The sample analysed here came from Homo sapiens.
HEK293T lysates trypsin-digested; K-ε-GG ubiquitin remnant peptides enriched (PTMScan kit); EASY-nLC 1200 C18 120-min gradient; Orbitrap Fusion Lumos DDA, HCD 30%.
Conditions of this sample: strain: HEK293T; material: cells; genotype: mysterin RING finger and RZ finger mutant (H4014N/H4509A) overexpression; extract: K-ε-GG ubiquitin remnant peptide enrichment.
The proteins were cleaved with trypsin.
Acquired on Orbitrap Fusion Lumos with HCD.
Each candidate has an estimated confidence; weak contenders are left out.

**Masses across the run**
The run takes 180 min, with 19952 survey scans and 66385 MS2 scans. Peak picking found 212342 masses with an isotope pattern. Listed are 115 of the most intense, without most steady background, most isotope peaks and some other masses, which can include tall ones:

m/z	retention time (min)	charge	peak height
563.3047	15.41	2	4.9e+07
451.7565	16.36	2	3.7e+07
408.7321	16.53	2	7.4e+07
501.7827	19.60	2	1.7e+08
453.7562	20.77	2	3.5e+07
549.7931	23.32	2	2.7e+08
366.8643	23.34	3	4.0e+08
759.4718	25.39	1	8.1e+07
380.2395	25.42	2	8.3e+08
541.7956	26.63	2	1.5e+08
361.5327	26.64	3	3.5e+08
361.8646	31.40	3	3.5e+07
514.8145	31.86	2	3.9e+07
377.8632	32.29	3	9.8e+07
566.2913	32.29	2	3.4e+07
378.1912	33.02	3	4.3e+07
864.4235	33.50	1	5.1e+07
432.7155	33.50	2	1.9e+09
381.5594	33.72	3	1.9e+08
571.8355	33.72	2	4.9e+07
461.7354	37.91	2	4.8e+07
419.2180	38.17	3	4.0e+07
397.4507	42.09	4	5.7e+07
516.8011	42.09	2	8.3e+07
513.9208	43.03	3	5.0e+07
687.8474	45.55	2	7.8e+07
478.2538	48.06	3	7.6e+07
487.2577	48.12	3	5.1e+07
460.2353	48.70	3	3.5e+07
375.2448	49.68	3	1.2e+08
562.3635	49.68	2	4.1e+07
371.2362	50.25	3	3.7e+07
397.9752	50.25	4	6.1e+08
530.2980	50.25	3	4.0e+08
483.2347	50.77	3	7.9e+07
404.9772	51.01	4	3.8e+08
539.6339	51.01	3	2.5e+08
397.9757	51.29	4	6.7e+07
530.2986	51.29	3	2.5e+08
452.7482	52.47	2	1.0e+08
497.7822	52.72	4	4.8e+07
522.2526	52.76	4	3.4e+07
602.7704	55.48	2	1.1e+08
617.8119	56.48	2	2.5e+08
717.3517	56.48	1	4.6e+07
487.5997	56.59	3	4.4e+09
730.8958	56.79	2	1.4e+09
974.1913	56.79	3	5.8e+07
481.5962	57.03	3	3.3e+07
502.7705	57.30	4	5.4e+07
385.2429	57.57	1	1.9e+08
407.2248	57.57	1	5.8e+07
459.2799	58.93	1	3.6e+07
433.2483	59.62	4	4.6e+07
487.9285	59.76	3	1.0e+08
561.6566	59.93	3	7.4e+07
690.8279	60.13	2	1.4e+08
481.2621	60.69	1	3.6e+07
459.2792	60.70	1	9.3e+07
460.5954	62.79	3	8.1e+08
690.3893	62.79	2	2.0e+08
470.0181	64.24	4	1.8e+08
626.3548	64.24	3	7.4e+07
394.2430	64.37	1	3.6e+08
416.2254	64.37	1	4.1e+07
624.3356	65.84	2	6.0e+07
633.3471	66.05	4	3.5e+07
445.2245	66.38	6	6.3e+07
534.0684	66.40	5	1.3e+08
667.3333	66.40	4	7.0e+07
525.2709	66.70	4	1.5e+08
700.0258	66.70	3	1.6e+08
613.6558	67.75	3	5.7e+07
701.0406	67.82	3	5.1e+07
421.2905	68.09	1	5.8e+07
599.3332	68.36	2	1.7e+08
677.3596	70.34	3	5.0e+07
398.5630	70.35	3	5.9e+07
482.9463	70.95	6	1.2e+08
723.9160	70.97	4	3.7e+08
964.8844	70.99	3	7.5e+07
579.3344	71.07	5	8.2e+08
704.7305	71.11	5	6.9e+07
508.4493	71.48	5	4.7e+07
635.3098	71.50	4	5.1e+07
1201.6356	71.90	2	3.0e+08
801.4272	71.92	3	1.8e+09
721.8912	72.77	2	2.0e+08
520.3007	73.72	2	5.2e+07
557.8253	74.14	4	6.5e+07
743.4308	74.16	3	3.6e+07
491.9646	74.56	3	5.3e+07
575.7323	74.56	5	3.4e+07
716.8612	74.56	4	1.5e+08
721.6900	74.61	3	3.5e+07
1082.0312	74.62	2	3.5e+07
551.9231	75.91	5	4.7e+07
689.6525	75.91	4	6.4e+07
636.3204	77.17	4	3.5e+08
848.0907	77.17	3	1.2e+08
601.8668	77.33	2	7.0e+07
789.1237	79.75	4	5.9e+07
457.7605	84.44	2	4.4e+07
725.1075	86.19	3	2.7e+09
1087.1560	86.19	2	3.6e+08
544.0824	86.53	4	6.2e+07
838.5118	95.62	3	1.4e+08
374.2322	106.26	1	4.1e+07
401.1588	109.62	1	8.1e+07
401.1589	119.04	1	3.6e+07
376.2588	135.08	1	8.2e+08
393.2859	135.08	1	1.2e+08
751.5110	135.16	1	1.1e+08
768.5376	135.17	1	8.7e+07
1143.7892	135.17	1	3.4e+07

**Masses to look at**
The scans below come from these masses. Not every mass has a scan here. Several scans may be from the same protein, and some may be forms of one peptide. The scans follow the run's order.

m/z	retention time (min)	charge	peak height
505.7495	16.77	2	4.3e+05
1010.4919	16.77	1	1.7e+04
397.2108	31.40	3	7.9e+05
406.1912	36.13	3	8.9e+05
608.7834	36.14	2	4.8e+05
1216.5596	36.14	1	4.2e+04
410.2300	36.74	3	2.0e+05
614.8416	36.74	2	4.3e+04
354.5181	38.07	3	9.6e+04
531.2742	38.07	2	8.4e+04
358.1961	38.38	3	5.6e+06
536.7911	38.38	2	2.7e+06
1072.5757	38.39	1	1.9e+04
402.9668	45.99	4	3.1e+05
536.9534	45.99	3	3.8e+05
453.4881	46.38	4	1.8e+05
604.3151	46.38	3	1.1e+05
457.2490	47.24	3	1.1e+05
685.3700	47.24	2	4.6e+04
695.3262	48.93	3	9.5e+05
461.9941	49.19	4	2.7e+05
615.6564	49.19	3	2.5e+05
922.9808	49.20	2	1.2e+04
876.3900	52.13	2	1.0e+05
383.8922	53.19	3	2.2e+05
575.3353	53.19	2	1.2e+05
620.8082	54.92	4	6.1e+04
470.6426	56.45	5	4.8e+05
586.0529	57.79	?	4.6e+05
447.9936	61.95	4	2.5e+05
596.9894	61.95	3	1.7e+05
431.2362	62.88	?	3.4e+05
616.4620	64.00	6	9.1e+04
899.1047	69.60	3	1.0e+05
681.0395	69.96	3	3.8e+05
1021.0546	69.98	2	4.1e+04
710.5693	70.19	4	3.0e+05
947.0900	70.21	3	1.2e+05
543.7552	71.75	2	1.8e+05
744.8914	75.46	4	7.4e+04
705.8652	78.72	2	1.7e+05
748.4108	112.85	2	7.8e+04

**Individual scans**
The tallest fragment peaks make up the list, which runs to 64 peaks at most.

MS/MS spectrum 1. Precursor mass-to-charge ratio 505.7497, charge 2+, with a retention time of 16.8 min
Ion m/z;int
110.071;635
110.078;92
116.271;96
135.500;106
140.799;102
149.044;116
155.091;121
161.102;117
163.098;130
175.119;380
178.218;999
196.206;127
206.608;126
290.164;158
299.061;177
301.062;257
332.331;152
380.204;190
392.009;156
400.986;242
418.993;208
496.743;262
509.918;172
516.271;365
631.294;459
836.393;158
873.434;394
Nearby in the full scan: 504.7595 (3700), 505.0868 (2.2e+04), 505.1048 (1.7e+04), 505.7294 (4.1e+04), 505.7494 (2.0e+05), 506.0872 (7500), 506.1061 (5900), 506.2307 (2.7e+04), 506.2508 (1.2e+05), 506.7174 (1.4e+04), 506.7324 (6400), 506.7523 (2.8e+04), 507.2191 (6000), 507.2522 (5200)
Ion assignments: 175.119 y1, 516.271 y4, 631.294 y5, 873.434 y6, 380.204 b2, 496.743 precursor-H2O^2, 110.071 H immonium
What it could be:
1. HK(gg)DGFHR | 99%
From: Carboxypeptidase D (CPD, O75976)

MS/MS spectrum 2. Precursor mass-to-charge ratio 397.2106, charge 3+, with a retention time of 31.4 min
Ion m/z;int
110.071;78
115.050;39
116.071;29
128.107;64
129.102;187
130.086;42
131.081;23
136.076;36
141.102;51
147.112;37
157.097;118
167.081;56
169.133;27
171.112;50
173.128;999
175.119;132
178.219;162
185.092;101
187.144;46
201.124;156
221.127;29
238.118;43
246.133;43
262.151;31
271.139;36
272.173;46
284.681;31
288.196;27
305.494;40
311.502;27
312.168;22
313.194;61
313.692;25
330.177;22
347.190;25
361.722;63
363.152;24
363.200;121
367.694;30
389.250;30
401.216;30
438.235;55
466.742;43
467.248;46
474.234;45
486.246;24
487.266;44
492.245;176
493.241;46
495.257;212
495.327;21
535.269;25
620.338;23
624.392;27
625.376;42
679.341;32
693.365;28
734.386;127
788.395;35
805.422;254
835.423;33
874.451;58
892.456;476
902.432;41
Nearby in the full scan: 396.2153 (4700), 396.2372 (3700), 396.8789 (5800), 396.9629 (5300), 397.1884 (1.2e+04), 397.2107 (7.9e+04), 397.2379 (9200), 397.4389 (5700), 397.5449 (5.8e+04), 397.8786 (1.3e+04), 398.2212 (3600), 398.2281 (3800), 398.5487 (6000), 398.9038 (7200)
Ion assignments: 175.119 y1, 262.151 y2, 363.200 y3, 492.245 y4, 734.386 y5, 367.694 y5^2, 805.422 y6, 892.456 y7, 495.257 y8^2, 201.124 b2, 474.234 y4-H2O, 788.395 y6-NH3, 874.451 y7-H2O, 486.246 y8-H2O^2, 438.235 b5-H2O, 173.128 a2, 157.097 PS-CO internal, 167.081 PS-H2O internal, 185.092 PS internal, 401.216 SAK(gg) internal
What it could be:
1. TVPSAK(gg)ETSR | 99%
From: Arginine/serine-rich protein 1 (RSRP1, Q9BUV0)

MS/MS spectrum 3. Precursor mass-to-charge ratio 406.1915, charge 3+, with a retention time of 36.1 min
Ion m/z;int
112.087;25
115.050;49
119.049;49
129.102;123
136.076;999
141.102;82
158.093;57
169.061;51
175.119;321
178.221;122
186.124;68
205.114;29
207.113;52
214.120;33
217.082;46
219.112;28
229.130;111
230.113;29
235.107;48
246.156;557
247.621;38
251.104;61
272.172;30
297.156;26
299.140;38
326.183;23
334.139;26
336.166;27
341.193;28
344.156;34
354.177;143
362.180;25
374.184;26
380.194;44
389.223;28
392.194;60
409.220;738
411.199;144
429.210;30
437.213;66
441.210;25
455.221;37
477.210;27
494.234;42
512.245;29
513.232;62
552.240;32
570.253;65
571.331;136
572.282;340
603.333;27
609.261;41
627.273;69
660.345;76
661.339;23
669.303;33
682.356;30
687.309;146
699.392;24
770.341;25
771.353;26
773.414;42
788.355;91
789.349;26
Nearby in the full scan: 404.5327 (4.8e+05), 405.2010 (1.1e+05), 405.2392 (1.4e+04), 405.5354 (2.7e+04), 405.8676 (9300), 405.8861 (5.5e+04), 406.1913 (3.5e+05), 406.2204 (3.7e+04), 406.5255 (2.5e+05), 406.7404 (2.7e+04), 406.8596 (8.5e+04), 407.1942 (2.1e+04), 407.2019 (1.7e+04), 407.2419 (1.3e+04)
Ion assignments: 175.119 y1, 246.156 y2, 409.220 y3, 205.114 y3^2, 572.282 y4, 687.309 y5, 344.156 y5^2, 788.355 y6, 429.210 b3, 158.093 y1-NH3, 229.130 y2-NH3, 392.194 y3-NH3, 669.303 y5-H2O, 770.341 y6-H2O, 169.061 b2-H2O, 411.199 b3-H2O, 512.245 b4-H2O, 513.232 b4-NH3, 627.273 b5-H2O, 207.113 YA-CO internal, 217.082 TD internal, 235.107 YA internal, 112.087 R-NH3 immonium, 136.076 Y immonium
What it could be:
1. EGK(gg)TDYYAR | 99%
From: Large ribosomal subunit protein uL18 (RPL5, P46777)

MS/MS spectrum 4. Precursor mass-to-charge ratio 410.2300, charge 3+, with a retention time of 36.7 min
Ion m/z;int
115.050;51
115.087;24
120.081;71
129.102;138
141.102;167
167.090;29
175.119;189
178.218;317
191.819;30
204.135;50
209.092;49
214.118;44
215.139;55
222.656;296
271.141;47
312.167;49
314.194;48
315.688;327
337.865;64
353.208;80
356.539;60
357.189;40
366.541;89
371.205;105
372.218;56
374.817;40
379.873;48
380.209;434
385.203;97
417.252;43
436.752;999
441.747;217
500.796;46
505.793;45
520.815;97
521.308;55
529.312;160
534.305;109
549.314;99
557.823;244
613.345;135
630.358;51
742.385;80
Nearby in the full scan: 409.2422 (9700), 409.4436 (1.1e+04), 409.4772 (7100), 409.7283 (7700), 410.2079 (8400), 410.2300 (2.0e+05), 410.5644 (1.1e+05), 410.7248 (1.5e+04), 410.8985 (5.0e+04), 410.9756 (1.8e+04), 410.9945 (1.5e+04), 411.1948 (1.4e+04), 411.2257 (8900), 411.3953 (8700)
Ion assignments: 175.119 y1, 222.656 y3^2, 315.688 y5^2, 380.209 y6^2, 436.752 y7^2, 557.823 y8^2, 372.218 y8^3, 357.189 b2, 314.194 y2-NH3, 613.345 y5-NH3, 742.385 y6-NH3, 371.205 y6-H2O^2, 549.314 y8-NH3^2
What it could be:
1. NK(gg)LEGEIRR | 99%
From: Angiomotin (AMOT, Q4VCS5) (or a close relative)

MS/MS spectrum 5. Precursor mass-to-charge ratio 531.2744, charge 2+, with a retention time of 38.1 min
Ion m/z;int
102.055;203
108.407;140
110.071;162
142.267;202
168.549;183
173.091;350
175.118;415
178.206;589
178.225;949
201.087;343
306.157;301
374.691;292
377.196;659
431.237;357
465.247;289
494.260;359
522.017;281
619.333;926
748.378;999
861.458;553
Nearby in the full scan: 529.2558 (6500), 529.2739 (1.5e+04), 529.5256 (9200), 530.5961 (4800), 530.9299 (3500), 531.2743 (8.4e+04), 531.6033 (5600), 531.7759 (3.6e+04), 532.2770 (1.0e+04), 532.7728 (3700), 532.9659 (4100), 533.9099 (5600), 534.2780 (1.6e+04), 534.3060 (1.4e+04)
Ion assignments: 175.118 y1, 306.157 y2, 377.196 y3, 619.333 y4, 748.378 y5, 374.691 y5^2, 861.458 y6, 431.237 y6^2, 201.087 b2, 102.055 a1, 173.091 a2
What it could be:
1. EALEK(gg)AMR | 99%
From: Angiomotin (AMOT, Q4VCS5)

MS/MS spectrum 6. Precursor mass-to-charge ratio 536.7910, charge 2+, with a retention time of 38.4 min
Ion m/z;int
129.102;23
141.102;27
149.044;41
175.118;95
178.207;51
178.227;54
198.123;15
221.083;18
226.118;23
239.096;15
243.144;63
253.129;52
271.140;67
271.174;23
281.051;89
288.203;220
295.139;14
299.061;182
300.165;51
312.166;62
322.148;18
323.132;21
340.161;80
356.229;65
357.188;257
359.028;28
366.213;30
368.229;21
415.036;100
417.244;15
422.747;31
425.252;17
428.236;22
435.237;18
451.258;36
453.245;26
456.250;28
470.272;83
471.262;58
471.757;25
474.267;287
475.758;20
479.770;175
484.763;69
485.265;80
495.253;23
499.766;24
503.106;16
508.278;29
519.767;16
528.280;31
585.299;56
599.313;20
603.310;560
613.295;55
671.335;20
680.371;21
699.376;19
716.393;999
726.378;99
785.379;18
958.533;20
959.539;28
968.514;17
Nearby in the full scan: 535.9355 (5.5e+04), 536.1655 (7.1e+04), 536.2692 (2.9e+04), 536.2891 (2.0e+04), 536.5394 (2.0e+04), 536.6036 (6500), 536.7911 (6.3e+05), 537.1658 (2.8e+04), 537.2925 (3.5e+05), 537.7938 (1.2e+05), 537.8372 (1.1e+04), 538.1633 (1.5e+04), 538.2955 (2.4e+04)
Compared with scan 4, this peptide measures about 156.10 Da lighter. Shared peaks include scan 4's b2 and y1. Moved by the same mass, divided by the ion's charge: scan 4's y8^2 to 479.770 (y7^2 here).
Ion assignments: 175.118 y1, 288.203 y2, 417.244 y3, 474.267 y4, 603.310 y5, 716.393 y6, 958.533 y7, 479.770 y7^2, 357.188 b2, 470.272 b3, 599.313 b4, 300.165 b4^2, 785.379 b6, 271.174 y2-NH3, 585.299 y5-H2O, 340.161 b2-NH3, 453.245 b3-NH3, 528.280 precursor-NH3^2, 356.229 K(gg)L internal
What it could be:
1. NK(gg)LEGEIR | 99%
From: Angiomotin (AMOT, Q4VCS5) (or a close relative)

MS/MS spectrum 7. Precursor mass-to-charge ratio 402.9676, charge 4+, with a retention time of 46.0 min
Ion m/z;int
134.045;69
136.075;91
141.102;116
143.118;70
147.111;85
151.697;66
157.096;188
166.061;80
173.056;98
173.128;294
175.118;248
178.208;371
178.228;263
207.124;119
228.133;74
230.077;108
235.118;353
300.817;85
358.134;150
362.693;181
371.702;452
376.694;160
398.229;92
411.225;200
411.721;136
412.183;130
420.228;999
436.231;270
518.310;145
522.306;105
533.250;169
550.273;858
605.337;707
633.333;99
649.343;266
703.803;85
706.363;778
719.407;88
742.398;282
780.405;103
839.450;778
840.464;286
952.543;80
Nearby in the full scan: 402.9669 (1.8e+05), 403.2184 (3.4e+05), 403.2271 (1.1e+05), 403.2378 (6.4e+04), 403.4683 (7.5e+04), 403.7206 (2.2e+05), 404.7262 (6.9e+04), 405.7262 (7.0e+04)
Ion assignments: 175.118 y1, 518.310 y3, 605.337 y4, 742.398 y5, 371.702 y5^2, 839.450 y6, 420.228 y6^2, 952.543 y7, 228.133 b3, 362.693 y5-H2O^2, 411.225 y6-H2O^2, 173.056 DG internal, 207.124 PH-CO internal, 230.077 DGG internal, 235.118 PH internal
What it could be:
1. GAVDGGLSIPHSTK(gg)R | 99%
From: Large ribosomal subunit protein uL18 (RPL5, P46777)

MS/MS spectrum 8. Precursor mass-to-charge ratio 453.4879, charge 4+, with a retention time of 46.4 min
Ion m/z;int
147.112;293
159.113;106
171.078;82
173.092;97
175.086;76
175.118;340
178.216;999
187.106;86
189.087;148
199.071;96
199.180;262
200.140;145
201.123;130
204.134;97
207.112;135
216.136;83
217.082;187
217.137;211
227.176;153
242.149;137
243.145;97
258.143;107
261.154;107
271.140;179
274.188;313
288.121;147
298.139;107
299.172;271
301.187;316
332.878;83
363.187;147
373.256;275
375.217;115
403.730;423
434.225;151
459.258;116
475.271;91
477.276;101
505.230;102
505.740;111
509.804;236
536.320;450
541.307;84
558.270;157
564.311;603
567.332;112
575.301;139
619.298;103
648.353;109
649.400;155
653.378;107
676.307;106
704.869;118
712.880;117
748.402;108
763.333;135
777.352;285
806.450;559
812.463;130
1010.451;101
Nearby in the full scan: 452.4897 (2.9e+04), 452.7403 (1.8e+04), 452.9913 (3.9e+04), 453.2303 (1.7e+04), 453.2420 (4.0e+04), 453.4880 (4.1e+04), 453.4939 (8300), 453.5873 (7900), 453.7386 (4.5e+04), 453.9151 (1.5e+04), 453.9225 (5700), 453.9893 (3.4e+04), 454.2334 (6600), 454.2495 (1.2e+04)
Ion assignments: 175.118 y1, 477.276 y4, 564.311 y5, 806.450 y6, 403.730 y6^2, 509.804 y8^2, 712.880 y11^2, 748.402 y12^2, 187.106 b2, 298.139 b3-H2O, 159.113 a2, 288.121 SEA internal
What it could be:
1. VSEAYENLVK(gg)SSSKR | 99%
From: Angiomotin (AMOT, Q4VCS5)

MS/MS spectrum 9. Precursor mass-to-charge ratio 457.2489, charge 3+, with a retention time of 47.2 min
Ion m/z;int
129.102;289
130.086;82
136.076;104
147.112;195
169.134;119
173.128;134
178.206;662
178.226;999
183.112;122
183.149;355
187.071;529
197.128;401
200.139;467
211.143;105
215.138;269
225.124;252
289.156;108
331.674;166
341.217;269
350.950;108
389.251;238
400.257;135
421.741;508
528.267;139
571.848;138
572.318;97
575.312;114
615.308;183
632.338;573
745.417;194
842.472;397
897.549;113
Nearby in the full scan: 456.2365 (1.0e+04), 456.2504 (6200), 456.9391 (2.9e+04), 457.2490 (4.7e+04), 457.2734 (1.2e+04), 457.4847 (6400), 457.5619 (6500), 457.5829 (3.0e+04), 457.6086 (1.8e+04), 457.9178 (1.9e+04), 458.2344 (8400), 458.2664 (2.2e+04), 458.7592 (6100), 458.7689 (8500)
Ion assignments: 147.112 y1, 389.251 y2, 632.338 y4, 745.417 y5, 842.472 y6, 421.741 y6^2, 528.267 b5, 129.102 y1-H2O, 130.086 y1-NH3, 615.308 y4-NH3, 225.124 b2-H2O, 215.138 a2
What it could be:
1. ELGEVPINEK(gg)K | 99%
From: High affinity cAMP-specific and IBMX-insensitive 3',5'-cyclic phosphodiesterase 8A (PDE8A, O60658)

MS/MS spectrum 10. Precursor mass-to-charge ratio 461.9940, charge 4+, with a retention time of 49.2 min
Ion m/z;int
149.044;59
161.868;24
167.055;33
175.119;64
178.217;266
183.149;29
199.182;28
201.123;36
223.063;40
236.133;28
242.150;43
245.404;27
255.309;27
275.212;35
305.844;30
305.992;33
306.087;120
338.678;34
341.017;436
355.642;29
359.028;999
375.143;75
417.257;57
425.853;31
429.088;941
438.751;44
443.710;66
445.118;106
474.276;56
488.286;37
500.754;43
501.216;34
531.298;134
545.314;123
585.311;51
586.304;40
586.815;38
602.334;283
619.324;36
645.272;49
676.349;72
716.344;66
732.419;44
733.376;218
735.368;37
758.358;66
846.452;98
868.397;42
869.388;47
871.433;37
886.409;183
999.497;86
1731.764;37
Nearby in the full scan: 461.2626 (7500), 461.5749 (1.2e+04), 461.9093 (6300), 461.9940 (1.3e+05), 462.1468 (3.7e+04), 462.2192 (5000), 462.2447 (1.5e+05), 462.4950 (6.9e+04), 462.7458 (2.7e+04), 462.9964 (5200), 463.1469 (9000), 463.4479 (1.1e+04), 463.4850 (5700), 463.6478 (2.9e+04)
Ion assignments: 175.119 y1, 417.257 y2, 531.298 y3, 602.334 y4, 733.376 y5, 846.452 y6, 242.150 b2, 886.409 b7, 443.710 b7^2, 999.497 b8, 585.311 y4-NH3, 716.344 y5-NH3, 868.397 b7-H2O, 869.388 b7-NH3, 501.216 EEEI internal
What it could be:
1. IQKEEEEILMANK(gg)R | 99%
From: Angiomotin (AMOT, Q4VCS5)

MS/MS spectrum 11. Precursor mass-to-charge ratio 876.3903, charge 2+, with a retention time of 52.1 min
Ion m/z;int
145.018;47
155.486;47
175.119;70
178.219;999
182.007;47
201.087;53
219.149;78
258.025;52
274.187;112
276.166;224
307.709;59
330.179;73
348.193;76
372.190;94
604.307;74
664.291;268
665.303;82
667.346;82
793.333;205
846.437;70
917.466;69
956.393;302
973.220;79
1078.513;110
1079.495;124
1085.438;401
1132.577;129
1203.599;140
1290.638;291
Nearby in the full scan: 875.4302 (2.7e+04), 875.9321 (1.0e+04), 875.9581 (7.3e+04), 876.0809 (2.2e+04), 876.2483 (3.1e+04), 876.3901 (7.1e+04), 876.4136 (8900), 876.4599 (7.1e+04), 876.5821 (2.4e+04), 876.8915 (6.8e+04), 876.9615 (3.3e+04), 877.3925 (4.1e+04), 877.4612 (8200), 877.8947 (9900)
Ion assignments: 175.119 y1, 276.166 y2, 664.291 y6, 793.333 y7, 956.393 y8, 1085.438 y9, 667.346 b5
What it could be:
1. (pyro)-QLAEK(gg)EYEGSEDTR | 90%
From: Angiomotin (AMOT, Q4VCS5)

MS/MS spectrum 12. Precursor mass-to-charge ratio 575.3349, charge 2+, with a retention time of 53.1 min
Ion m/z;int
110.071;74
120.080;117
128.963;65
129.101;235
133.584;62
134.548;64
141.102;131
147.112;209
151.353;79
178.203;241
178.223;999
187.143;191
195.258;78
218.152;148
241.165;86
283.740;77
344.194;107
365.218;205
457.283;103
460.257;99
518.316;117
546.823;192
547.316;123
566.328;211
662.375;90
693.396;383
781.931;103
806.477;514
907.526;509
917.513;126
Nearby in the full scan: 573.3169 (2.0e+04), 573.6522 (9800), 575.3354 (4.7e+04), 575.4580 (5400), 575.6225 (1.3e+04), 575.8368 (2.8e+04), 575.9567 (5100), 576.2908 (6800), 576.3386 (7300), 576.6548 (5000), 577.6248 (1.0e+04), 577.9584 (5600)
Ion assignments: 147.112 y1, 218.152 y2, 365.218 y3, 693.396 y6, 806.477 y7, 907.526 y8, 344.194 b2, 457.283 b3, 129.101 y1-H2O, 566.328 precursor-H2O^2, 460.257 QLFA internal, 120.080 F immonium
What it could be:
1. K(gg)TISQLFAK | 99%
From: Angiomotin (AMOT, Q4VCS5)

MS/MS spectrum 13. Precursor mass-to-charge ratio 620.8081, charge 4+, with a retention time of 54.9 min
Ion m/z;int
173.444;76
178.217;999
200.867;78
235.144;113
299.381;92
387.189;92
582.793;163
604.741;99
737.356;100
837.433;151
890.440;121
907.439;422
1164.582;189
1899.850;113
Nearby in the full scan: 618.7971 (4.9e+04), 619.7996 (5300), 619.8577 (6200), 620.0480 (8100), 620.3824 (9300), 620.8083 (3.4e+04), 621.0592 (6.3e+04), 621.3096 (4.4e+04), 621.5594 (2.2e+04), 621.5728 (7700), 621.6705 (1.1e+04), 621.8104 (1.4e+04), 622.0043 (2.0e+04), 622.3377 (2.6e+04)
Ion assignments: 1164.582 y9, 582.793 y9^2, 907.439 b10
What it could be:
1. GQQHASVGAAFYVTGVTNQK(gg)M(ox)R | 60%
2. another sequence or form | 40%
From: Angiomotin (AMOT, Q4VCS5), if the peptide is right

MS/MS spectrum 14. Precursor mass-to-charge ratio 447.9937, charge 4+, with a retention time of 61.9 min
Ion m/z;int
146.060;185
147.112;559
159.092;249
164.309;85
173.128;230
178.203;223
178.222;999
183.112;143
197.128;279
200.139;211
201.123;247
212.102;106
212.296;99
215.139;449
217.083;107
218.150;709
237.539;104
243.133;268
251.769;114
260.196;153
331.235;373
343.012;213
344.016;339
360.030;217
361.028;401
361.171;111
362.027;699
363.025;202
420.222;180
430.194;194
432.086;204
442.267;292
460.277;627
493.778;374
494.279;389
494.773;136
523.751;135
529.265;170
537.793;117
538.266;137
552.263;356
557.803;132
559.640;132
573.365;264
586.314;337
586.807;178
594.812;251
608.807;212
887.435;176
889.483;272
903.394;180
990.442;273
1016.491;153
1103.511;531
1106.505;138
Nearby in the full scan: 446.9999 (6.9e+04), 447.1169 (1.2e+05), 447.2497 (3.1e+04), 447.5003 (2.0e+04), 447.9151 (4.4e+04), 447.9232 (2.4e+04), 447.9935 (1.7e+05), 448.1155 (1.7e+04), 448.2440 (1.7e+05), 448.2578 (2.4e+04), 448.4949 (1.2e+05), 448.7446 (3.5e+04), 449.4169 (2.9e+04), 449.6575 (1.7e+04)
Ion assignments: 147.112 y1, 218.150 y2, 331.235 y3, 460.277 y4, 573.365 y5, 201.123 b2, 1103.511 b8, 552.263 b8^2, 608.807 b9^2, 200.139 y2-H2O, 442.267 y4-H2O, 183.112 b2-H2O, 173.128 a2
What it could be:
1. LSEK(gg)DRMELLEIAK | 99%
From: Arginine/serine-rich protein 1 (RSRP1, Q9BUV0)

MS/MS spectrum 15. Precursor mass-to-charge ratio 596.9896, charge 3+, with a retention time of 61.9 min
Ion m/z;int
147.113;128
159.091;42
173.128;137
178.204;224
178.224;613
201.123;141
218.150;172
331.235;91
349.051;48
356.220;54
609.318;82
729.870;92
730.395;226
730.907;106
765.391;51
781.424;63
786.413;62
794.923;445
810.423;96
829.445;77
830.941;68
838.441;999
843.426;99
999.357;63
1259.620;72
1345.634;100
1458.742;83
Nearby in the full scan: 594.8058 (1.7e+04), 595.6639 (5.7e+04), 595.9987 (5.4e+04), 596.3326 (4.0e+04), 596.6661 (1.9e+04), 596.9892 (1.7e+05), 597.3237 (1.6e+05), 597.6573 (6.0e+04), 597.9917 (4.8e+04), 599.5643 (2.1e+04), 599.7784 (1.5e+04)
Same neutral mass as scan 14, at another charge and at about the same time. Recurring here: that scan's b2, y1, y2 and y3.
Ion assignments: 147.113 y1, 218.150 y2, 331.235 y3, 730.395 y11^2, 794.923 y12^2, 838.441 y13^2, 201.123 b2, 843.426 b6, 1458.742 b11, 729.870 b11^2, 786.413 b12^2, 829.445 y13-H2O^2, 173.128 a2, 356.220 ELL internal
What it could be:
1. LSEK(gg)DRMELLEIAK | 99%
From: Arginine/serine-rich protein 1 (RSRP1, Q9BUV0)

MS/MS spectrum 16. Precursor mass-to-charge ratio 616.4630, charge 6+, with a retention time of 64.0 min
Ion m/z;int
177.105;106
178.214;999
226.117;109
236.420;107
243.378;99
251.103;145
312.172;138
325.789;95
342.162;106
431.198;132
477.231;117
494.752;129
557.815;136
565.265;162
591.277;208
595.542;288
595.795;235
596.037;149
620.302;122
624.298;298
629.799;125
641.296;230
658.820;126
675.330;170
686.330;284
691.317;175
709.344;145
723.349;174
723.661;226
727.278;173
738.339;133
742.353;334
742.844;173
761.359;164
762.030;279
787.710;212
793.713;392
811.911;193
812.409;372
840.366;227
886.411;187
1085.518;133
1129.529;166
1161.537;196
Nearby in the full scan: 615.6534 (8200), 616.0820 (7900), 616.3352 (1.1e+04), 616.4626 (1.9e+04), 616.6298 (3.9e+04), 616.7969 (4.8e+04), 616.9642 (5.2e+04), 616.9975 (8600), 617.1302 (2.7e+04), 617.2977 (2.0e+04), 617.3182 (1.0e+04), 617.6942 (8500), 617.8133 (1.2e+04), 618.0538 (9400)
Ion assignments: 312.172 y2, 691.317 y5, 1129.529 y9, 565.265 y9^2, 742.353 y12^2, 886.411 y14^2, 591.277 y14^3, 624.298 y15^3, 686.330 y17^3, 761.359 y19^3, 793.713 y20^3, 641.296 b6, 738.339 b7, 675.330 PFK(gg)GM internal
What it could be:
1. GPPPEYPFK(gg)GMPPQSVVC(cam)KPQEPGHFYSEHR | 80%
2. GPPPEYPFKGMPPQSVVC(cam)K(gg)PQEPGHFYSEHR | 5%
From: Angiomotin (AMOT, Q4VCS5)

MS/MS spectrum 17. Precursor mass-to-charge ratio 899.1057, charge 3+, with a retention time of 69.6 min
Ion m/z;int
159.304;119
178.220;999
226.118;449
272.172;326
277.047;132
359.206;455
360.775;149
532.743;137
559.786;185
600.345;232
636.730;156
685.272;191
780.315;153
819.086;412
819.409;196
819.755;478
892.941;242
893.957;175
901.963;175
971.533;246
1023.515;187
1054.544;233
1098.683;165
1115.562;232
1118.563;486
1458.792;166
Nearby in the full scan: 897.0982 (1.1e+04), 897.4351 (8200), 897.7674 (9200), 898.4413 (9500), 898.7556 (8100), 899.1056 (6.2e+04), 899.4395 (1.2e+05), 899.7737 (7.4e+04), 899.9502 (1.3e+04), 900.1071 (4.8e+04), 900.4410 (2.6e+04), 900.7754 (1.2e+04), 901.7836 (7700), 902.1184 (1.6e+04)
Ion assignments: 272.172 y2, 359.206 y3, 600.345 y5, 971.533 y7, 1118.563 y8, 559.786 y8^2, 1458.792 y11, 901.963 y14^2, 1115.562 y18^2, 819.086 y20^3, 780.315 b7, 892.941 y14-H2O^2, 226.118 PQ internal
What it could be:
1. (pyro)-QEPQGQEIQSENLIM(ox)EK(gg)QLSPR | 90%
From: Angiomotin (AMOT, Q4VCS5)

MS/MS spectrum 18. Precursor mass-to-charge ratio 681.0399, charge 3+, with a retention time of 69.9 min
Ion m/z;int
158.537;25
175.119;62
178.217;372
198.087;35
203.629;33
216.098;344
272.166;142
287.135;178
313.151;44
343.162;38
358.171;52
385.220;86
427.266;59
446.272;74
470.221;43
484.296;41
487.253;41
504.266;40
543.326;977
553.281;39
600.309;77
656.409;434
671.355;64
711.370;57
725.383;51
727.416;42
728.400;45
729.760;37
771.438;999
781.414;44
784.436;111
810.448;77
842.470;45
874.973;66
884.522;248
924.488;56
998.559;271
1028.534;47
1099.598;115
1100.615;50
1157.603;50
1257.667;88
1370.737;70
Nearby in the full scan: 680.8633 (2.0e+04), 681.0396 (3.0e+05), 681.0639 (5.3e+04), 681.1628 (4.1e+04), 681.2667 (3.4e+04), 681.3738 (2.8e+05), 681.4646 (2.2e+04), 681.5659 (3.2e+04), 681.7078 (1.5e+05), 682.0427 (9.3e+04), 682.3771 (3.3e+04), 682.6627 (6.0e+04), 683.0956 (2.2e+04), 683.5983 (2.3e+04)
Ion assignments: 175.119 y1, 446.272 y4, 543.326 y5, 272.166 y5^2, 656.409 y6, 771.438 y7, 884.522 y8, 998.559 y9, 1099.598 y10, 1257.667 y12, 842.470 y15^2, 216.098 b2, 287.135 b3, 358.171 b4, 600.309 b5, 671.355 b6, 784.436 b7, 1157.603 b11, 198.087 b2-H2O, 924.488 b9-H2O, 343.162 NID internal, 385.220 AAK(gg) internal, 427.266 K(gg)AL internal
What it could be:
1. TNAAK(gg)ALGTTNIDLPASLR | 99%
From: Arginine/serine-rich protein 1 (RSRP1, Q9BUV0)

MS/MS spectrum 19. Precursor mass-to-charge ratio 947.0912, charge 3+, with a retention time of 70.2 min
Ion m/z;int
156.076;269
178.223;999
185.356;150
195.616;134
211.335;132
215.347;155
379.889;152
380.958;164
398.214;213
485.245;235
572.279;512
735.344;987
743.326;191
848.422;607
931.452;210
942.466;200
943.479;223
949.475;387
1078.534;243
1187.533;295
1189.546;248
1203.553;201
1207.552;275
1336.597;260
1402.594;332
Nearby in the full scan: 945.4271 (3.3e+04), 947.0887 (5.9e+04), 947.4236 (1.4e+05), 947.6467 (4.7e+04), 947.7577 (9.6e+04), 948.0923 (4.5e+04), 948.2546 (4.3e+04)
Ion assignments: 156.076 y1, 398.214 y2, 485.245 y3, 572.279 y4, 735.344 y5, 848.422 y6, 949.475 y7, 1078.534 y8, 1207.552 y9, 1336.597 y10, 942.466 b8, 1402.594 b12, 931.452 y7-H2O, 1189.546 y9-H2O, 743.326 b13-H2O^2
What it could be:
1. SLLSHEFQDETDTEEETLYSSK(gg)H | 99%
From: Carboxypeptidase D (CPD, O75976)

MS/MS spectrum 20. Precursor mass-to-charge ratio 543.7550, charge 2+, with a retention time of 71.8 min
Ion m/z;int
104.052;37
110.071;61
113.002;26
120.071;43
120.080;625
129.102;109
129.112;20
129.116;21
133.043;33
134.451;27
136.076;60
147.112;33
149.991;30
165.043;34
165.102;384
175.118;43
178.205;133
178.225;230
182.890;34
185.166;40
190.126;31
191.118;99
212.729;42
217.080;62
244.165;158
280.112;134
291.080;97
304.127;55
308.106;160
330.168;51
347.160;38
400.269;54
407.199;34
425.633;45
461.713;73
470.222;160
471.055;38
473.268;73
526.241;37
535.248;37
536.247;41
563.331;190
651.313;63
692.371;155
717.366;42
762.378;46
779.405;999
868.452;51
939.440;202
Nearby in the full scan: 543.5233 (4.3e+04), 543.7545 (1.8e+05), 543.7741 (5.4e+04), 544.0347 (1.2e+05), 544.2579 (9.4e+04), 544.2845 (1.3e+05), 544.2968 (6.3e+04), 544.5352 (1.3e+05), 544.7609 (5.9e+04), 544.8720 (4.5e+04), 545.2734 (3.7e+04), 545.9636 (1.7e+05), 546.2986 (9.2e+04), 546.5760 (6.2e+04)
Ion assignments: nothing assigned
What it could be: unidentified

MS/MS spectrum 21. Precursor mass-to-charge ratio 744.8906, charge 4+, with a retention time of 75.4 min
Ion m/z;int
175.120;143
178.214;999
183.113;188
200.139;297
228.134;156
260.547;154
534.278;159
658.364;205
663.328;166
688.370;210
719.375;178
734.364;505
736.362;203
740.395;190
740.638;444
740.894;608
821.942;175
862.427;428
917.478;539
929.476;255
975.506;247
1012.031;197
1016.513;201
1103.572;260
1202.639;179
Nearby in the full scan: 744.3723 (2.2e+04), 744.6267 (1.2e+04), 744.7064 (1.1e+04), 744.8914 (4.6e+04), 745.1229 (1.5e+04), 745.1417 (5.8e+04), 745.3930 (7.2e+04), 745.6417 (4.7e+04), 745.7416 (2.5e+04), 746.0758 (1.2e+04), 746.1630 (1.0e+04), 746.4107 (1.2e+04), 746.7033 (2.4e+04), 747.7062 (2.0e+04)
Ion assignments: 175.120 y1, 663.328 y5, 734.364 y6, 862.427 y7, 975.506 y8, 1103.572 y9, 1202.639 y10, 658.364 y11^2, 821.942 y14^2, 228.134 b2, 929.476 b7-NH3, 200.139 a2, 740.395 precursor-H2O^4, 740.638 precursor-NH3^4, 740.894 precursor-NH3^4 13C
What it could be:
1. QVYVDK(gg)VEKMQQALVQLQAAC(cam)EKR | 50%
2. QVYVDKVEK(gg)MQQALVQLQAAC(cam)EKR | 40%
From: Angiomotin (AMOT, Q4VCS5)

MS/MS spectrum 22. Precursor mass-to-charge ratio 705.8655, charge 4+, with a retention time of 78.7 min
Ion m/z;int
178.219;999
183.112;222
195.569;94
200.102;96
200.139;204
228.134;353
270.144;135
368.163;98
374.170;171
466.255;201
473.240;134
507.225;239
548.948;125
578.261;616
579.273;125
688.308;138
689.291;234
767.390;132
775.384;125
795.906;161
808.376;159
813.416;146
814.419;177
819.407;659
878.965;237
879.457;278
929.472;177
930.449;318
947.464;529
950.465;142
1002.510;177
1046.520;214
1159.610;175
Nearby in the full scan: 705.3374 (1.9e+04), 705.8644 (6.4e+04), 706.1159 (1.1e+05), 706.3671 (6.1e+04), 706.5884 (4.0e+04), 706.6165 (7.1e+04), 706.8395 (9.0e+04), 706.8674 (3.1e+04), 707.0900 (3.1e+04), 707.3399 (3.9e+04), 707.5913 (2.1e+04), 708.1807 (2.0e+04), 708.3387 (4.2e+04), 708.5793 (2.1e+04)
Ion assignments: 507.225 y4, 578.261 y5, 819.407 y7, 947.464 y8, 1046.520 y9, 1159.610 y10, 228.134 b2, 795.906 b12^2, 688.308 y6-H2O, 689.291 y6-NH3, 930.449 y8-NH3, 374.170 b3-NH3, 473.240 b4-NH3, 929.472 b7-NH3, 878.965 b14-H2O^2, 879.457 b14-NH3^2, 200.139 a2, 200.102 QA internal
What it could be:
1. QVYVDK(gg)VEKMQQALVQLQAAC(cam)EK | 60%
2. QVYVDKVEK(gg)MQQALVQLQAAC(cam)EK | 30%
From: Angiomotin (AMOT, Q4VCS5)

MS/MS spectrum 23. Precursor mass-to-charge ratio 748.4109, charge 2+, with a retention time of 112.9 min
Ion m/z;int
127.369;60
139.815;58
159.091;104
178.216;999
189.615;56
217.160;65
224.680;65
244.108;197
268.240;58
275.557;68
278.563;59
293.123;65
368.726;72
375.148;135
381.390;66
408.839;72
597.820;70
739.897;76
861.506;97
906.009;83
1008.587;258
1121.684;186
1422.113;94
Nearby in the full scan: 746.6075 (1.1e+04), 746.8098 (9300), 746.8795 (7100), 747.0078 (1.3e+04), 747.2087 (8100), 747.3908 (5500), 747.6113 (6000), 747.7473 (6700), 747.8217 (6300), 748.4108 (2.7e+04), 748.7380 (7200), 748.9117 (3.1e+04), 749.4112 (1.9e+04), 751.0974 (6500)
Ion assignments: 1008.587 y8, 244.108 b2, 375.148 b3, 739.897 precursor-NH3^2, 159.091 W immonium
What it could be:
1. WGMLFLVNQLFK | 90%
From: PCI domain-containing protein 2 (PCID2, Q5JVF3)

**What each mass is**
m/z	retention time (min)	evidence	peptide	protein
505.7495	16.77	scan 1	HK(gg)DGFHR	CPD
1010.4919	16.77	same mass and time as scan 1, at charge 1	HK(gg)DGFHR	CPD
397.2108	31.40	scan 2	TVPSAK(gg)ETSR	RSRP1
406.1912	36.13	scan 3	EGK(gg)TDYYAR	RPL5
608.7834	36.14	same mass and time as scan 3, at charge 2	EGK(gg)TDYYAR	RPL5
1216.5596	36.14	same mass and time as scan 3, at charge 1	EGK(gg)TDYYAR	RPL5
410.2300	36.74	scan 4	NK(gg)LEGEIRR	AMOT (or a close relative)
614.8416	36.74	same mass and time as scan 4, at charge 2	NK(gg)LEGEIRR	AMOT (or a close relative)
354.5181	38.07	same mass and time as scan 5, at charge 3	EALEK(gg)AMR	AMOT
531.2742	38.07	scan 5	EALEK(gg)AMR	AMOT
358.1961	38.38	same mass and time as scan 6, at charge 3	NK(gg)LEGEIR	AMOT (or a close relative)
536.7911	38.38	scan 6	NK(gg)LEGEIR	AMOT (or a close relative)
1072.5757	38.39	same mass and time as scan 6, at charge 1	NK(gg)LEGEIR	AMOT (or a close relative)
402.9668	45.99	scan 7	GAVDGGLSIPHSTK(gg)R	RPL5
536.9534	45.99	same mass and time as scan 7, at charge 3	GAVDGGLSIPHSTK(gg)R	RPL5
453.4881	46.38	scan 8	VSEAYENLVK(gg)SSSKR	AMOT
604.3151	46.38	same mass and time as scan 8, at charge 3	VSEAYENLVK(gg)SSSKR	AMOT
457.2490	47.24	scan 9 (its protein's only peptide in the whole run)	ELGEVPINEK(gg)K	PDE8A (rests on one peptide)
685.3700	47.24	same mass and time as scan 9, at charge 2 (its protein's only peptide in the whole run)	ELGEVPINEK(gg)K	PDE8A (rests on one peptide)
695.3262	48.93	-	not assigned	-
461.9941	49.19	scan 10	IQKEEEEILMANK(gg)R	AMOT
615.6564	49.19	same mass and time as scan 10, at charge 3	IQKEEEEILMANK(gg)R	AMOT
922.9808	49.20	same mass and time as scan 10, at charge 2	IQKEEEEILMANK(gg)R	AMOT
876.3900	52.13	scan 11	(pyro)-QLAEK(gg)EYEGSEDTR	AMOT
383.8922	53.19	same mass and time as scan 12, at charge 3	K(gg)TISQLFAK	AMOT
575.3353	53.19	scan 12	K(gg)TISQLFAK	AMOT
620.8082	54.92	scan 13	GQQHASVGAAFYVTGVTNQK(gg)M(ox)R (uncertain)	AMOT, if the peptide is right
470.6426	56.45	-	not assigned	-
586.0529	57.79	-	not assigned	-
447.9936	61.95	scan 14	LSEK(gg)DRMELLEIAK	RSRP1
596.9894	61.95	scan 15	LSEK(gg)DRMELLEIAK	RSRP1
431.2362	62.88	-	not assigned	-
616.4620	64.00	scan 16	GPPPEYPFK(gg)GMPPQSVVC(cam)KPQEPGHFYSEHR (site uncertain)	AMOT
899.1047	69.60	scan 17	(pyro)-QEPQGQEIQSENLIM(ox)EK(gg)QLSPR	AMOT
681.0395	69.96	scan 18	TNAAK(gg)ALGTTNIDLPASLR	RSRP1
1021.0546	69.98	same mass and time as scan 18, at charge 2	TNAAK(gg)ALGTTNIDLPASLR	RSRP1
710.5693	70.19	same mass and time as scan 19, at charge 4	SLLSHEFQDETDTEEETLYSSK(gg)H	CPD
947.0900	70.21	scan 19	SLLSHEFQDETDTEEETLYSSK(gg)H	CPD
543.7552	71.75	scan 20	not assigned	-
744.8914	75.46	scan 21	QVYVDK(gg)VEKMQQALVQLQAAC(cam)EKR (site uncertain)	AMOT
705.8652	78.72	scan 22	QVYVDK(gg)VEKMQQALVQLQAAC(cam)EK (site uncertain)	AMOT
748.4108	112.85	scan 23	WGMLFLVNQLFK	PCID2

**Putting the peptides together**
- Scans 1 and 19: 2 peptides of Carboxypeptidase D (CPD, O75976). These scans cover residues 1330-1336 and 1358-1380 of its 1380 residues.
- Scans 2, 14, 15 and 18: 3 peptides of Arginine/serine-rich protein 1 (RSRP1, Q9BUV0). These scans cover residues 170-212 of its 290 residues.
- Scans 3 and 7: 2 peptides of Large ribosomal subunit protein uL18 (RPL5, P46777). These scans cover residues 25-33 and 165-179 of its 297 residues.
- Scans 4, 5, 6, 8, 10, 11, 12, 16, 17, 21 and 22: 11 peptides of Angiomotin (AMOT, Q4VCS5). These scans cover residues 78-99, 237-267, 472-503, 521-543, 597-620 and 727-740 of its 1084 residues. 2 of the peptides could also come from a close relative. Scan 13 may belong here too.